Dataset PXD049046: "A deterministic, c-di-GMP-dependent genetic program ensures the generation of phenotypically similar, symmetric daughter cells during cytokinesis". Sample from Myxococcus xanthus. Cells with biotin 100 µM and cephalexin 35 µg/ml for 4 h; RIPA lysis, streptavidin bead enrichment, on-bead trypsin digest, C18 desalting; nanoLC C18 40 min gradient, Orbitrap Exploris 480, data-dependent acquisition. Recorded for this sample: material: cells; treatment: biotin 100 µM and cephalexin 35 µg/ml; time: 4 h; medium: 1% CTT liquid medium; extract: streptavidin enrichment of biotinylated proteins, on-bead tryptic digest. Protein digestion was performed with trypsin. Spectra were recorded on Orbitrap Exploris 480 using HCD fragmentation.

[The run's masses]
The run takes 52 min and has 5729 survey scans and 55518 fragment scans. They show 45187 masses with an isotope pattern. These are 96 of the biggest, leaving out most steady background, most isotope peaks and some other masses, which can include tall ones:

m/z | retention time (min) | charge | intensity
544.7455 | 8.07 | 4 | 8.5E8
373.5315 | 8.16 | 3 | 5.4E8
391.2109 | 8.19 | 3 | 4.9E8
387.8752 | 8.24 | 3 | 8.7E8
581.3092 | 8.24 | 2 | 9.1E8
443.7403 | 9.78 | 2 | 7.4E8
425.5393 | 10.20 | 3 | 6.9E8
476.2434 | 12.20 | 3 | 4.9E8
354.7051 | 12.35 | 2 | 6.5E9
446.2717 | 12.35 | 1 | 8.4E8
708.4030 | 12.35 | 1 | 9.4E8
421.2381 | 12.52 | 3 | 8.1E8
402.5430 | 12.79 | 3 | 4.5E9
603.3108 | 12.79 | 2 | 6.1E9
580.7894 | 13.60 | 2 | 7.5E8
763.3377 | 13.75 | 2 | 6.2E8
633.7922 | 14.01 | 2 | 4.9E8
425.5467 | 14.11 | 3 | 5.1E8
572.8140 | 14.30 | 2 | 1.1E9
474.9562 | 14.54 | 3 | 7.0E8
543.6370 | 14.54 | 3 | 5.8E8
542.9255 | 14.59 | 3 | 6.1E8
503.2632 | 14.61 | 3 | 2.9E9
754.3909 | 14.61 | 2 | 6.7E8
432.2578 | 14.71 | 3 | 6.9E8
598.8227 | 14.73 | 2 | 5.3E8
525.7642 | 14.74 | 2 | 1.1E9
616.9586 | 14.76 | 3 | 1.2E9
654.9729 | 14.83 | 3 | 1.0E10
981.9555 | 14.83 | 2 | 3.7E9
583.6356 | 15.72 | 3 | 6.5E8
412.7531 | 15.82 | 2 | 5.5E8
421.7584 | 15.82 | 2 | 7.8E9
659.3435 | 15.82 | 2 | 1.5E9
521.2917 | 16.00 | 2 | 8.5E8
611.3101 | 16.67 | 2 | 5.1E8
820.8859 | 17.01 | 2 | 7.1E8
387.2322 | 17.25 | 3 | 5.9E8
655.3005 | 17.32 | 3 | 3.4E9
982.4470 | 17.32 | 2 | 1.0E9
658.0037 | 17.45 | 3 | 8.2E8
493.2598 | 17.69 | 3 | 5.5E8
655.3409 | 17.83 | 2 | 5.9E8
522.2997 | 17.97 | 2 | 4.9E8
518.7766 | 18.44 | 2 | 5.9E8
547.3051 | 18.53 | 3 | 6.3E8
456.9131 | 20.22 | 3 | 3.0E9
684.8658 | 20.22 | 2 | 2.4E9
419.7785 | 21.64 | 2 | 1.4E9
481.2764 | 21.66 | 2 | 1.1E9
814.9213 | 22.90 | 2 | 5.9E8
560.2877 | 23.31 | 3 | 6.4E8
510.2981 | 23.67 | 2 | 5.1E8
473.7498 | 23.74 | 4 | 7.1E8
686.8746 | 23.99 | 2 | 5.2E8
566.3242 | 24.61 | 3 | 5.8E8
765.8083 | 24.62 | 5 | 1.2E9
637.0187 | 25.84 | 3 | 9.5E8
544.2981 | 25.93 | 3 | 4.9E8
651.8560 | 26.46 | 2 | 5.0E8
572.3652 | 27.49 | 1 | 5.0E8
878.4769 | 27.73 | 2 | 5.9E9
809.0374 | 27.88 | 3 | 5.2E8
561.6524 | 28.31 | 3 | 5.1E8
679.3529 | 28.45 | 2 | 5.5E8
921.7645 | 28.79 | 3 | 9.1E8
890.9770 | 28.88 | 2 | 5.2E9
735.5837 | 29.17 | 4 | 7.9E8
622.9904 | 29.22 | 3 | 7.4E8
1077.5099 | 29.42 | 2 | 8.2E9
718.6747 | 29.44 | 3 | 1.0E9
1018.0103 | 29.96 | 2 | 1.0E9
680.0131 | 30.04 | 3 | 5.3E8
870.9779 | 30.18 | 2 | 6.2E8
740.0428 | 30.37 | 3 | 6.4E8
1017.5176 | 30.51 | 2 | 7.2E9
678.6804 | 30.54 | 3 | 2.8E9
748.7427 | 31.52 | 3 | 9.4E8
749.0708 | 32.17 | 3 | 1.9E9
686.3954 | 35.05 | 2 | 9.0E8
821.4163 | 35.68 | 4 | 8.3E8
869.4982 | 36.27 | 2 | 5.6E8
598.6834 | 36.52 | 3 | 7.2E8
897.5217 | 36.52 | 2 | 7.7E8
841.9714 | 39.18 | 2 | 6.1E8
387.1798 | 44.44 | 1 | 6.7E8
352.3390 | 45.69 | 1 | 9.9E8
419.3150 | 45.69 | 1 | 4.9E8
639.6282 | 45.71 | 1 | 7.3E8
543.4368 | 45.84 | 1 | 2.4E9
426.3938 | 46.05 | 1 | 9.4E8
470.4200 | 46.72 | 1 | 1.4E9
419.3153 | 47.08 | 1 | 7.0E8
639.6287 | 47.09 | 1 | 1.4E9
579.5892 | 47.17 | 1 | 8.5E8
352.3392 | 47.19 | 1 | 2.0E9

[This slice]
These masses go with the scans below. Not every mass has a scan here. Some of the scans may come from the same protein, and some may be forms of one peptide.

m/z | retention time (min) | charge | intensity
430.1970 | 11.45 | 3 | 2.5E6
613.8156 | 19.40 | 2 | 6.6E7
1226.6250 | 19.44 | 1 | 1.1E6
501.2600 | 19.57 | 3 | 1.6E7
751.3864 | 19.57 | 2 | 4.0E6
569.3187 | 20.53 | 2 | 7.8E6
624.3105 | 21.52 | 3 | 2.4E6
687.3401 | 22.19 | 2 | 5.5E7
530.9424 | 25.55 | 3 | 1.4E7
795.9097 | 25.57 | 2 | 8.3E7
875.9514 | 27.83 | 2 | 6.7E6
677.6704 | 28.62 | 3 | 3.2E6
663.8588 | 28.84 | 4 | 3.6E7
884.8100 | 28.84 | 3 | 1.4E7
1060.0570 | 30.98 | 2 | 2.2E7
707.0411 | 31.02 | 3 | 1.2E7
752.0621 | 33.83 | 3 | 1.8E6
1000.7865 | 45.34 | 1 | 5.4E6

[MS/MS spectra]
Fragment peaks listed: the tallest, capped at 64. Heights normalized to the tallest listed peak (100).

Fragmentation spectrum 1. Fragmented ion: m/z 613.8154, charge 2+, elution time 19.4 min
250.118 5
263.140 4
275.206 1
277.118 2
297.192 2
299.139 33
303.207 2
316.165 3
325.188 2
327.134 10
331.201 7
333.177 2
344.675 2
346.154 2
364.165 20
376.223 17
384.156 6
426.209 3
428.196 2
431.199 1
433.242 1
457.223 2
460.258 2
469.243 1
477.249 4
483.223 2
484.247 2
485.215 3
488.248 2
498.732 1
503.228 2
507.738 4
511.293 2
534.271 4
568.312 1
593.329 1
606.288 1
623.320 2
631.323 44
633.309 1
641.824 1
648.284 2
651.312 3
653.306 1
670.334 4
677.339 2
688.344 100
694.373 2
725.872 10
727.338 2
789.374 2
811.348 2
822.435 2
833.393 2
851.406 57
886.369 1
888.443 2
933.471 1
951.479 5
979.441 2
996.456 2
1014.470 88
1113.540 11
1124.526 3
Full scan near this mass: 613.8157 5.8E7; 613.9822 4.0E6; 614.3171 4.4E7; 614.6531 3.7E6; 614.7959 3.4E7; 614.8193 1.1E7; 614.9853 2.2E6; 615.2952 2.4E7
ID: IVYYGPGLC(cam)GK (0.99)
Source protein: Mutual gliding-motility protein MglA (mglA, Q1DB04)
Fragment annotation:
  263.140 int(VY)
  299.139 int(YY-CO)
  316.165 y6(2+)
  325.188 int(GPGL)
  327.134 int(YY)
  344.675 y7(2+)
  346.154 y3-H2O
  364.165 y3
  376.223 b3
  384.156 int(YYG)
  426.209 y8(2+)
  428.196 int(PGLC(cam))
  477.249 y4
  483.223 int(VYYG)
  485.215 int(PGLC(cam)G)
  507.738 y9(2+)
  534.271 y5
  631.323 y6
  688.344 y7
  851.406 y8
  1014.470 y9
  1113.540 y10
Further peaks fit a co-eluting peptide: NYEQTFLGEK/2 at m/z 614.80, with y3 333.177, y5 593.329, y6 694.373, y7 822.435, y8 951.479

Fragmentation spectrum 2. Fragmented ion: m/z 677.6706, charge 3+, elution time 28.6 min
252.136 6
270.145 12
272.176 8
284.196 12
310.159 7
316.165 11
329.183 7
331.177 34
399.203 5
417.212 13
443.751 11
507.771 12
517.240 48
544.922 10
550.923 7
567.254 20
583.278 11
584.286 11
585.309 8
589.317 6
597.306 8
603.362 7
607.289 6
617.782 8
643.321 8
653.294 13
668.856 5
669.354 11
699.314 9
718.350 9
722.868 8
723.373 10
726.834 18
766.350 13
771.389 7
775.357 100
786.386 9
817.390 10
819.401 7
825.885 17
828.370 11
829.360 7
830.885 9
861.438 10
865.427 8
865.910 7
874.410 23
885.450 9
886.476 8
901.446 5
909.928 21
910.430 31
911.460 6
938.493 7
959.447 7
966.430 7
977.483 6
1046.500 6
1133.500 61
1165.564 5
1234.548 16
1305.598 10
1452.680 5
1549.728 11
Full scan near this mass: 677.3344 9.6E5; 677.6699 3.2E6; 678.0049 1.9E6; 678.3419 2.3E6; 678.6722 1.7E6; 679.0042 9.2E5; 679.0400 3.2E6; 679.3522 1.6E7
ID: LVAPTPFATPAHEDFFDR (0.99)
Source protein: Class I SAM-dependent methyltransferase (HNV28_05285, A0A7Y4MQS8)
Fragment annotation:
  252.136 int(APT-H2O)
  270.145 int(APT)
  284.196 b3
  316.165 int(PFA)
  417.212 int(TPFA)
  567.254 y9(2+)
  583.278 y15(3+)
  584.286 y4
  585.309 int(PFATPA)
  617.782 y10(2+)
  653.294 y11(2+)
  699.314 y5
  726.834 y12(2+)
  766.350 y13-H2O(2+)
  775.357 y13(2+)
  825.885 y14(2+)
  865.910 y15-NH3(2+)
  874.410 y15(2+)
  909.928 y16(2+)
  910.430 y16(2+) isotope
  959.447 y17(2+)
  1133.500 y9
  1234.548 y10
  1305.598 y11
  1452.680 y12
  1549.728 y13

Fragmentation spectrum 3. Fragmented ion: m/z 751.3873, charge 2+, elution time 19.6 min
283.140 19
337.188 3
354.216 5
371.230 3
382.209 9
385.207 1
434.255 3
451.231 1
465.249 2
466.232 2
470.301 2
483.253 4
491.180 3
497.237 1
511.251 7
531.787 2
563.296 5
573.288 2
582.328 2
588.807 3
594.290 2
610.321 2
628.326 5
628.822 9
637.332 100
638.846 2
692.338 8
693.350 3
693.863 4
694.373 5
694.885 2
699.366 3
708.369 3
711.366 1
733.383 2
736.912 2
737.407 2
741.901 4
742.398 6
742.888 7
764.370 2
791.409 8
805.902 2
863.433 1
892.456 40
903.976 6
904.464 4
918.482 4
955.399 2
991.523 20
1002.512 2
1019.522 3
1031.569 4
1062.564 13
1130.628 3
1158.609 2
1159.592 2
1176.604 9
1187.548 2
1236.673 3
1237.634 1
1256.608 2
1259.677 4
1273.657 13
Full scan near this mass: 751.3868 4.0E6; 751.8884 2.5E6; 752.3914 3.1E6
ID: DLPNAVTVEEMRK (0.99)
Source protein: Mutual gliding-motility protein MglA (mglA, Q1DB04)
Fragment annotation:
  283.140 int(PNA)
  371.230 int(AVTV)
  382.209 int(PNAV)
  434.255 y3
  483.253 a5
  511.251 b5
  531.787 y9(2+)
  563.296 y4
  582.328 a6
  588.807 y10(2+)
  610.321 b6
  628.326 y11-H2O(2+)
  628.822 y11-NH3(2+)
  637.332 y11(2+)
  692.338 y5
  711.366 b7
  791.409 y6
  892.456 y7
  991.523 y8
  1062.564 y9
  1176.604 y10
  1273.657 y11

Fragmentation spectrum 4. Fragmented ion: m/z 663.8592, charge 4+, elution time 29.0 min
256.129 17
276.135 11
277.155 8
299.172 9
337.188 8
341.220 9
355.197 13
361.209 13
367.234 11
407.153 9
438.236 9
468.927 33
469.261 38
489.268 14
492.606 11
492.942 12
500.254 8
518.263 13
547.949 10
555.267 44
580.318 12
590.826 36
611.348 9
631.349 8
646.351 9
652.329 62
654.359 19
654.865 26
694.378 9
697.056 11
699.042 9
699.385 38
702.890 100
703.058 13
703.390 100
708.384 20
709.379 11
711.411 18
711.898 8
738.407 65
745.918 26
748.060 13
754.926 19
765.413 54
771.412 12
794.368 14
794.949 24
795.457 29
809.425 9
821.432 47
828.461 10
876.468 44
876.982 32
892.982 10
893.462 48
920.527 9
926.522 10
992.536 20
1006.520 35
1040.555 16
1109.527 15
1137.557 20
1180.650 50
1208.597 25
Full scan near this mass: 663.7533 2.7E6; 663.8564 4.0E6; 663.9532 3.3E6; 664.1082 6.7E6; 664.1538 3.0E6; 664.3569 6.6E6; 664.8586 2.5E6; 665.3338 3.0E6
ID: INLAEQGYDLNKIPYVIQYNKR (0.90)
Source protein: Mutual gliding-motility protein MglA (mglA, Q1DB04)
Fragment annotation:
  299.172 int(NLA)
  341.220 b3
  580.318 y4
  590.826 y9(2+)
  652.329 b6-NH3
  702.890 y11-NH3(2+)
  703.390 y11-NH3(2+) isotope
  708.384 y5
  711.411 y11(2+)
  771.412 y19(3+)
  920.527 y7
  992.536 y16(2+)
  1180.650 y9

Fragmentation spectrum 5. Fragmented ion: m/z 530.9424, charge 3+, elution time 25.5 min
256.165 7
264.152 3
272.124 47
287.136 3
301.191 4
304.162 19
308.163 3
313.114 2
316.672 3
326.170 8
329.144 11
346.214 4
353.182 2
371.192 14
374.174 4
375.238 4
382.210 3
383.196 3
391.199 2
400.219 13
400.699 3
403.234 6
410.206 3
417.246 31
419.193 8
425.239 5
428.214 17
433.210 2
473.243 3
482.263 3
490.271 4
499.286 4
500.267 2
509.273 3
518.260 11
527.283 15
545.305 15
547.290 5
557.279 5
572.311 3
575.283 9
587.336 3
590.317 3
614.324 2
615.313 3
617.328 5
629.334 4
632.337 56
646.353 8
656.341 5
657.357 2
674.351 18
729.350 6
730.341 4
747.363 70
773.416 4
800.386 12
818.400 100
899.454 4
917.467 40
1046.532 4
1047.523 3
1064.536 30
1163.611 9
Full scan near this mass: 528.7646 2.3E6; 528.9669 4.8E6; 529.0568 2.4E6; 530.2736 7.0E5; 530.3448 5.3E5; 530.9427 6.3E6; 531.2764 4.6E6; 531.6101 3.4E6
ID: GVDGVVFVADSQIER (0.99)
Source protein: Mutual gliding-motility protein MglA (mglA, Q1DB04)
Fragment annotation:
  256.165 int(GVV)
  264.152 y4-H2O(2+)
  272.124 b3
  287.136 y2-NH3
  304.162 y2
  316.672 y5(2+)
  329.144 b4
  346.214 int(VVF)
  353.182 int(QIE-H2O)
  371.192 int(QIE)
  400.219 y3-NH3
  400.699 y7-H2O(2+)
  403.234 int(GVVF)
  410.206 b5-H2O
  417.246 y3
  428.214 b5
  433.210 int(FVAD)
  499.286 a6
  509.273 b6-H2O
  527.283 b6
  545.305 y4
  614.324 y5-H2O
  615.313 y5-NH3
  632.337 y5
  646.353 a7
  656.341 b7-H2O
  674.351 b7
  729.350 y6-H2O
  730.341 y6-NH3
  747.363 y6
  773.416 b8
  800.386 y7-H2O
  818.400 y7
  899.454 y8-H2O
  917.467 y8
  1064.536 y9
  1163.611 y10

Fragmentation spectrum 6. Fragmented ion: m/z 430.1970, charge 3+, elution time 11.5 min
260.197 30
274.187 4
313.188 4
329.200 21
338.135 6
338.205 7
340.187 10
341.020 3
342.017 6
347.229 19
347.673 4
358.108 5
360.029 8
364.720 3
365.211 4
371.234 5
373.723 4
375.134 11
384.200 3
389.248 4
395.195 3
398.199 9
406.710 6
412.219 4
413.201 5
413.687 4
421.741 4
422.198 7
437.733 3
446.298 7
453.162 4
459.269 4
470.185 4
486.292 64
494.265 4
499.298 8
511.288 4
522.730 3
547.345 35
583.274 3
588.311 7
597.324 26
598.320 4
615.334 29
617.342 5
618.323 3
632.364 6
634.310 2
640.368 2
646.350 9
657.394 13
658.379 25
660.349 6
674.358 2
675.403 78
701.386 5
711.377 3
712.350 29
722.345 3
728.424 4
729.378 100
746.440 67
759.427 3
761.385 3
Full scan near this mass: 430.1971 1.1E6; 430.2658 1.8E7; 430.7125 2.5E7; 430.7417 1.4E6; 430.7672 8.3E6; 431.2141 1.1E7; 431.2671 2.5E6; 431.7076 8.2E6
ID: MIDEMANHATR (0.60)
Source protein: SpoVR family protein (BHS09_29145, A0AAE6G4X2), if the peptide is right
Fragment annotation:
  329.200 y3-H2O
  522.730 y9(2+)
Further peaks fit a co-eluting peptide: LAQTVTVK/2 at m/z 430.27, with b3 313.188, y3 347.229, y4 446.298, y5 547.345, y6 675.403, y7 746.440

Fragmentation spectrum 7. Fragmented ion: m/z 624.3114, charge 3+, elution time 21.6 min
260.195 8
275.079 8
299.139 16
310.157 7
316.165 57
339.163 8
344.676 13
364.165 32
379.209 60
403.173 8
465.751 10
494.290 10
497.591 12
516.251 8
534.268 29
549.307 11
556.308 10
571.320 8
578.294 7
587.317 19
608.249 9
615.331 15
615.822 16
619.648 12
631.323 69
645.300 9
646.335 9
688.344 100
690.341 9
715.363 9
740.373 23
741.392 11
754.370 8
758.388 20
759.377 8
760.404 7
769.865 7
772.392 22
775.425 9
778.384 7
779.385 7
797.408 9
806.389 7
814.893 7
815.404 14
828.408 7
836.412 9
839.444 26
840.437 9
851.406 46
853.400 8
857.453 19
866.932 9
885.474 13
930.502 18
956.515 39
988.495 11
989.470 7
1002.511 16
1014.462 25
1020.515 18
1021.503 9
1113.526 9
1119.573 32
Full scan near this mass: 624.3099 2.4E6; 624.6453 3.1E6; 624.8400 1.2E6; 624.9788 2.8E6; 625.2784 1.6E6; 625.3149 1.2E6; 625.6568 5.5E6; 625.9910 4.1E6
Relative to scan 1, the neutral mass is about 644.30 Da heavier. The peaks in common include scan 1's y5, y6, y6(2+), y7, y7(2+), y8, y9 and y10. Moved by the same mass: scan 1's b3 to 1020.515 (b8 here).
ID: EINC(cam)KIVYYGPGLC(cam)GK (0.99)
Source protein: Mutual gliding-motility protein MglA (mglA, Q1DB04)
Fragment annotation:
  275.079 int(NC(cam))
  316.165 y6(2+)
  339.163 b3-H2O
  344.676 y7(2+)
  364.165 y3
  403.173 int(NC(cam)K)
  534.268 y5
  631.323 y6
  645.300 b5
  688.344 y7
  740.373 b6-H2O
  758.388 b6
  806.389 y14-NH3(2+)
  814.893 y14(2+)
  839.444 b7-H2O
  840.437 b7-NH3
  851.406 y8
  857.453 b7
  1002.511 b8-H2O
  1014.462 y9
  1020.515 b8
  1113.526 y10

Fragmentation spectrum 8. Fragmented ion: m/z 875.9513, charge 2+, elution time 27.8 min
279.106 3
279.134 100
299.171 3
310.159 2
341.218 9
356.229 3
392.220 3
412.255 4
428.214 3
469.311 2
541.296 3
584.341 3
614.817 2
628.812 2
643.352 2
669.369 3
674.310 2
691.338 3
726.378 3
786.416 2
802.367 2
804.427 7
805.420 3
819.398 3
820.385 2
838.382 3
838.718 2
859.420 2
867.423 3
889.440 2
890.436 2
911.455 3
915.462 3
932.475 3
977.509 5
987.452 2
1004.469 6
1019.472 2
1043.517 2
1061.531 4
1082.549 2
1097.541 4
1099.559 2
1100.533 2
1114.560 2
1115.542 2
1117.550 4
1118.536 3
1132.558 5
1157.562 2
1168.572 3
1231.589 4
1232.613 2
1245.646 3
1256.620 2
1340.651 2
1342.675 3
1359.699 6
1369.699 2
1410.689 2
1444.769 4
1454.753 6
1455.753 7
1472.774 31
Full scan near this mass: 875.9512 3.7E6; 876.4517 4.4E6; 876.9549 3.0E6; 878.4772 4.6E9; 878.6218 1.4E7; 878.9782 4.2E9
ID: INLAEQGYDLNKIPY (0.99)
Source protein: Mutual gliding-motility protein MglA (mglA, Q1DB04)
Fragment annotation:
  279.134 y2
  299.171 int(NLA)
  341.218 b3
  356.229 int(LNK)
  392.220 y3
  412.255 b4
  428.214 int(NLAE)
  469.311 int(LNKI)
  541.296 b5
  726.378 b7
  889.440 b8
  890.436 b8 isotope
  1004.469 b9
  1082.549 y9
  1100.533 b10-NH3
  1117.550 b10
  1231.589 b11
  1342.675 b12-NH3
  1359.699 b12
  1410.689 y12
  1444.769 a13
  1454.753 b13-H2O
  1455.753 b13-NH3
  1472.774 b13

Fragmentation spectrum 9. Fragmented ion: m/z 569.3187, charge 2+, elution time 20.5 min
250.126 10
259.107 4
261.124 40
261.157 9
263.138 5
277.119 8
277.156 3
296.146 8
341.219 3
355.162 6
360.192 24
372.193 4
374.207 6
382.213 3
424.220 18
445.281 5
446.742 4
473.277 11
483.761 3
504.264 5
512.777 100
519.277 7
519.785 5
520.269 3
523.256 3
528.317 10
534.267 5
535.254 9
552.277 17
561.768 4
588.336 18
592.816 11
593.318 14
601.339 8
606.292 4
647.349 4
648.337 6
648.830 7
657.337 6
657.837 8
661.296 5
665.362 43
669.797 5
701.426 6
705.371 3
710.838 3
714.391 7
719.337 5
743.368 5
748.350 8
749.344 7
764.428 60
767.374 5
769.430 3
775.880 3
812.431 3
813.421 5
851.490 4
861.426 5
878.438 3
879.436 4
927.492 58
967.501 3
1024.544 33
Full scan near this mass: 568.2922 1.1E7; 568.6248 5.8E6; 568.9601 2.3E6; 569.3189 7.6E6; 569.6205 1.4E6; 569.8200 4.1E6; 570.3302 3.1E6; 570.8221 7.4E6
ID: IPYVIQYNK (0.99)
Source protein: Mutual gliding-motility protein MglA (mglA, Q1DB04)
Fragment annotation:
  261.124 int(PY)
  261.157 y2
  263.138 int(YV)
  341.219 int(VIQ)
  360.192 int(PYV)
  374.207 b3
  424.220 y3
  445.281 a4
  473.277 b4
  504.264 y8-NH3(2+)
  512.777 y8(2+)
  534.267 y4-H2O
  535.254 y4-NH3
  552.277 y4
  648.337 y5-NH3
  665.362 y5
  764.428 y6
  927.492 y7
  1024.544 y8

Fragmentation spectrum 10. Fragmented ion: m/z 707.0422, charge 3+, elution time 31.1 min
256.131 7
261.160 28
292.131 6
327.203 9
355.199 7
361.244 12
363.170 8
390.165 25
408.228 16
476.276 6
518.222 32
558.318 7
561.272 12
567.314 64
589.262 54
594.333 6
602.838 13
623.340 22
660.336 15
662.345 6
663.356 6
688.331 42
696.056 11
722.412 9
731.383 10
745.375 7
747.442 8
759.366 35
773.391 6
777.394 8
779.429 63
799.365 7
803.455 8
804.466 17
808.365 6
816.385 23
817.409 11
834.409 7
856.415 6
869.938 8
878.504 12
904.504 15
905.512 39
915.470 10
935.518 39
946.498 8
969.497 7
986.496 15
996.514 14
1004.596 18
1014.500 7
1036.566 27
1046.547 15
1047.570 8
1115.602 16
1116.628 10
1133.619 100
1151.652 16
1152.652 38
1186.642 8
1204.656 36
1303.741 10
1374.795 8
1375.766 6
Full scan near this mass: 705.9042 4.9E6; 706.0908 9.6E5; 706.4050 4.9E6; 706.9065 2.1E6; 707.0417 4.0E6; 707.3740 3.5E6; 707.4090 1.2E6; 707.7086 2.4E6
ID: NIPEYQAVAPTGVGVFDTLK (0.99)
Source protein: Mutual gliding-motility protein MglA (mglA, Q1DB04)
Fragment annotation:
  256.131 int(PTG)
  292.131 int(YQ)
  355.199 int(PTGV)
  361.244 y3
  390.165 int(PEY)
  476.276 y4
  518.222 int(PEYQ)
  558.318 y11-H2O(2+)
  567.314 y11(2+)
  589.262 int(PEYQA)
  602.838 y12(2+)
  623.340 y5
  688.331 int(PEYQAV)
  722.412 y6
  779.429 y7
  799.365 b7-NH3
  816.385 b7
  878.504 y8
  915.470 b8
  935.518 y9
  946.498 y18(2+)
  986.496 b9
  1036.566 y10
  1115.602 y11-H2O
  1133.619 y11
  1186.642 y12-H2O
  1204.656 y12
  1303.741 y13

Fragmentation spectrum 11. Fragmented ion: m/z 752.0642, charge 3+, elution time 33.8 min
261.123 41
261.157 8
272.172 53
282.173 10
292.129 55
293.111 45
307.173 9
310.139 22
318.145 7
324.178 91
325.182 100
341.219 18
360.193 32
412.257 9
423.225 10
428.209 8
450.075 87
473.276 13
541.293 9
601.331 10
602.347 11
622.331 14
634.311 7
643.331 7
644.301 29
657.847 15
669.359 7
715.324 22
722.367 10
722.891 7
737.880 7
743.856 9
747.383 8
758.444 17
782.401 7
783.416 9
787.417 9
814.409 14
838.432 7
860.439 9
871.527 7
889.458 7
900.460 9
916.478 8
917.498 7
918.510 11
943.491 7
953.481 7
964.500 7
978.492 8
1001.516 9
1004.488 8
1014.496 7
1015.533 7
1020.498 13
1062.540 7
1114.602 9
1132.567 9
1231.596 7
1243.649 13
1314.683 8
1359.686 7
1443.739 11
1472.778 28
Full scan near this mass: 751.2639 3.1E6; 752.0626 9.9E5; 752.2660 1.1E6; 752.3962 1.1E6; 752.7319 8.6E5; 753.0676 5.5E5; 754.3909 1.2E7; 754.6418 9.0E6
Compared with scan 4, the neutral mass is about 398.24 Da lighter. Recurring here: scan 4's b3. Shifted by that mass: scan 4's y5 to 310.139 (y2 here), y9 to 782.401 (y6 here).
ID: INLAEQGYDLNKIPYVIQY (0.99)
Source protein: Mutual gliding-motility protein MglA (mglA, Q1DB04)
Fragment annotation:
  292.129 y2-H2O
  293.111 y2-NH3
  310.139 y2
  341.219 b3
  412.257 b4
  423.225 y3
  541.293 b5
  669.359 b6
  782.401 y6
  889.458 b8
  916.478 b16(2+)
  964.500 b17-NH3(2+)
  1004.488 b9
  1062.540 y18-NH3(2+)
  1231.596 b11
  1359.686 b12
  1472.778 b13

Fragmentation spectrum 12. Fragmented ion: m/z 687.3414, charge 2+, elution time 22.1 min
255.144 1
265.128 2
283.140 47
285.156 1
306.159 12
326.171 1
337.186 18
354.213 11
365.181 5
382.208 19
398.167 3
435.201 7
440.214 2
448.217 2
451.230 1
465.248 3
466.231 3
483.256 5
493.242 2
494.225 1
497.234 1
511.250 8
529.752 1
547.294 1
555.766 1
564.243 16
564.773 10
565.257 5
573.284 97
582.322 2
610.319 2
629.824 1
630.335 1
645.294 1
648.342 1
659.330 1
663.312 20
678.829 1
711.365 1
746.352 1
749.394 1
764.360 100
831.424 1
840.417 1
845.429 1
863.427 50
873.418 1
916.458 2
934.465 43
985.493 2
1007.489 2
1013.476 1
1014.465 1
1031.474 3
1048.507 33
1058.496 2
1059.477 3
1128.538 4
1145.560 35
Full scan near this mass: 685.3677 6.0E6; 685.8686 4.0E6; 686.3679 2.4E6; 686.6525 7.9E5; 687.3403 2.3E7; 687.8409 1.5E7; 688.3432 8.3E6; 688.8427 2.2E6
Relative to scan 3, the neutral mass is about 128.09 Da lighter. Recurring here: that scan's b5, b6 and b7. Shifted by that mass: scan 3's y3 to 306.159 (y2 here), y4 to 435.201 (y3 here), y5 to 564.243 (y4 here), y6 to 663.312 (y5 here), y7 to 764.360 (y6 here).
ID: DLPNAVTVEEMR (0.99)
Source protein: Mutual gliding-motility protein MglA (mglA, Q1DB04)
Fragment annotation:
  283.140 int(PNA)
  285.156 int(NAV)
  306.159 y2
  326.171 b3
  382.208 int(PNAV)
  435.201 y3
  440.214 b4
  483.256 a5
  493.242 b5-H2O
  494.225 b5-NH3
  511.250 b5
  564.243 y4
  564.773 y10-NH3(2+)
  573.284 y10(2+)
  582.322 a6
  610.319 b6
  629.824 y11(2+)
  663.312 y5
  678.829 precursor-NH3(2+)
  711.365 b7
  746.352 y6-H2O
  764.360 y6
  863.427 y7
  916.458 y8-H2O
  934.465 y8
  1031.474 y9-NH3
  1048.507 y9
  1128.538 y10-NH3
  1145.560 y10

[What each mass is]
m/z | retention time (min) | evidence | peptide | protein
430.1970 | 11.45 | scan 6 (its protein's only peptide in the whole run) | MIDEMANHATR (uncertain) | SpoVR family protein (A0AAE6G4X2), if the peptide is right (rests on one peptide)
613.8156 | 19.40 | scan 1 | IVYYGPGLC(cam)GK | mglA
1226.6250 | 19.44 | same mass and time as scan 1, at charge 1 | IVYYGPGLC(cam)GK | mglA
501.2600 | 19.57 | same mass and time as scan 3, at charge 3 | DLPNAVTVEEMRK | mglA
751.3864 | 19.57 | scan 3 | DLPNAVTVEEMRK | mglA
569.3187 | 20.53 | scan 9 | IPYVIQYNK | mglA
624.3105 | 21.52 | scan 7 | EINC(cam)KIVYYGPGLC(cam)GK | mglA
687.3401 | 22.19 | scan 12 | DLPNAVTVEEMR | mglA
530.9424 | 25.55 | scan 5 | GVDGVVFVADSQIER | mglA
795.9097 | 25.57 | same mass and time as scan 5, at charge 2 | GVDGVVFVADSQIER | mglA
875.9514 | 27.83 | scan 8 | INLAEQGYDLNKIPY | mglA
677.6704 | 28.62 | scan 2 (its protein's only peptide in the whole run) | LVAPTPFATPAHEDFFDR | Class I SAM-dependent methyltransferase (A0A7Y4MQS8) (rests on one peptide)
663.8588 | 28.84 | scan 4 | INLAEQGYDLNKIPYVIQYNKR | mglA
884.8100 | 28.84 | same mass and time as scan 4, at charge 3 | INLAEQGYDLNKIPYVIQYNKR | mglA
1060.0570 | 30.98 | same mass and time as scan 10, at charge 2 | NIPEYQAVAPTGVGVFDTLK | mglA
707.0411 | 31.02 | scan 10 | NIPEYQAVAPTGVGVFDTLK | mglA
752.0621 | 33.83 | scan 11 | INLAEQGYDLNKIPYVIQY | mglA
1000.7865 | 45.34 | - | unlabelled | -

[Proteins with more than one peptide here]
- Scans 1, 3, 4, 5, 7, 8, 9, 10, 11 and 12: 10 peptides of Mutual gliding-motility protein MglA (mglA, Q1DB04). These scans cover residues 10-25, 95-109, 122-156 and 162-181 of its 195 residues.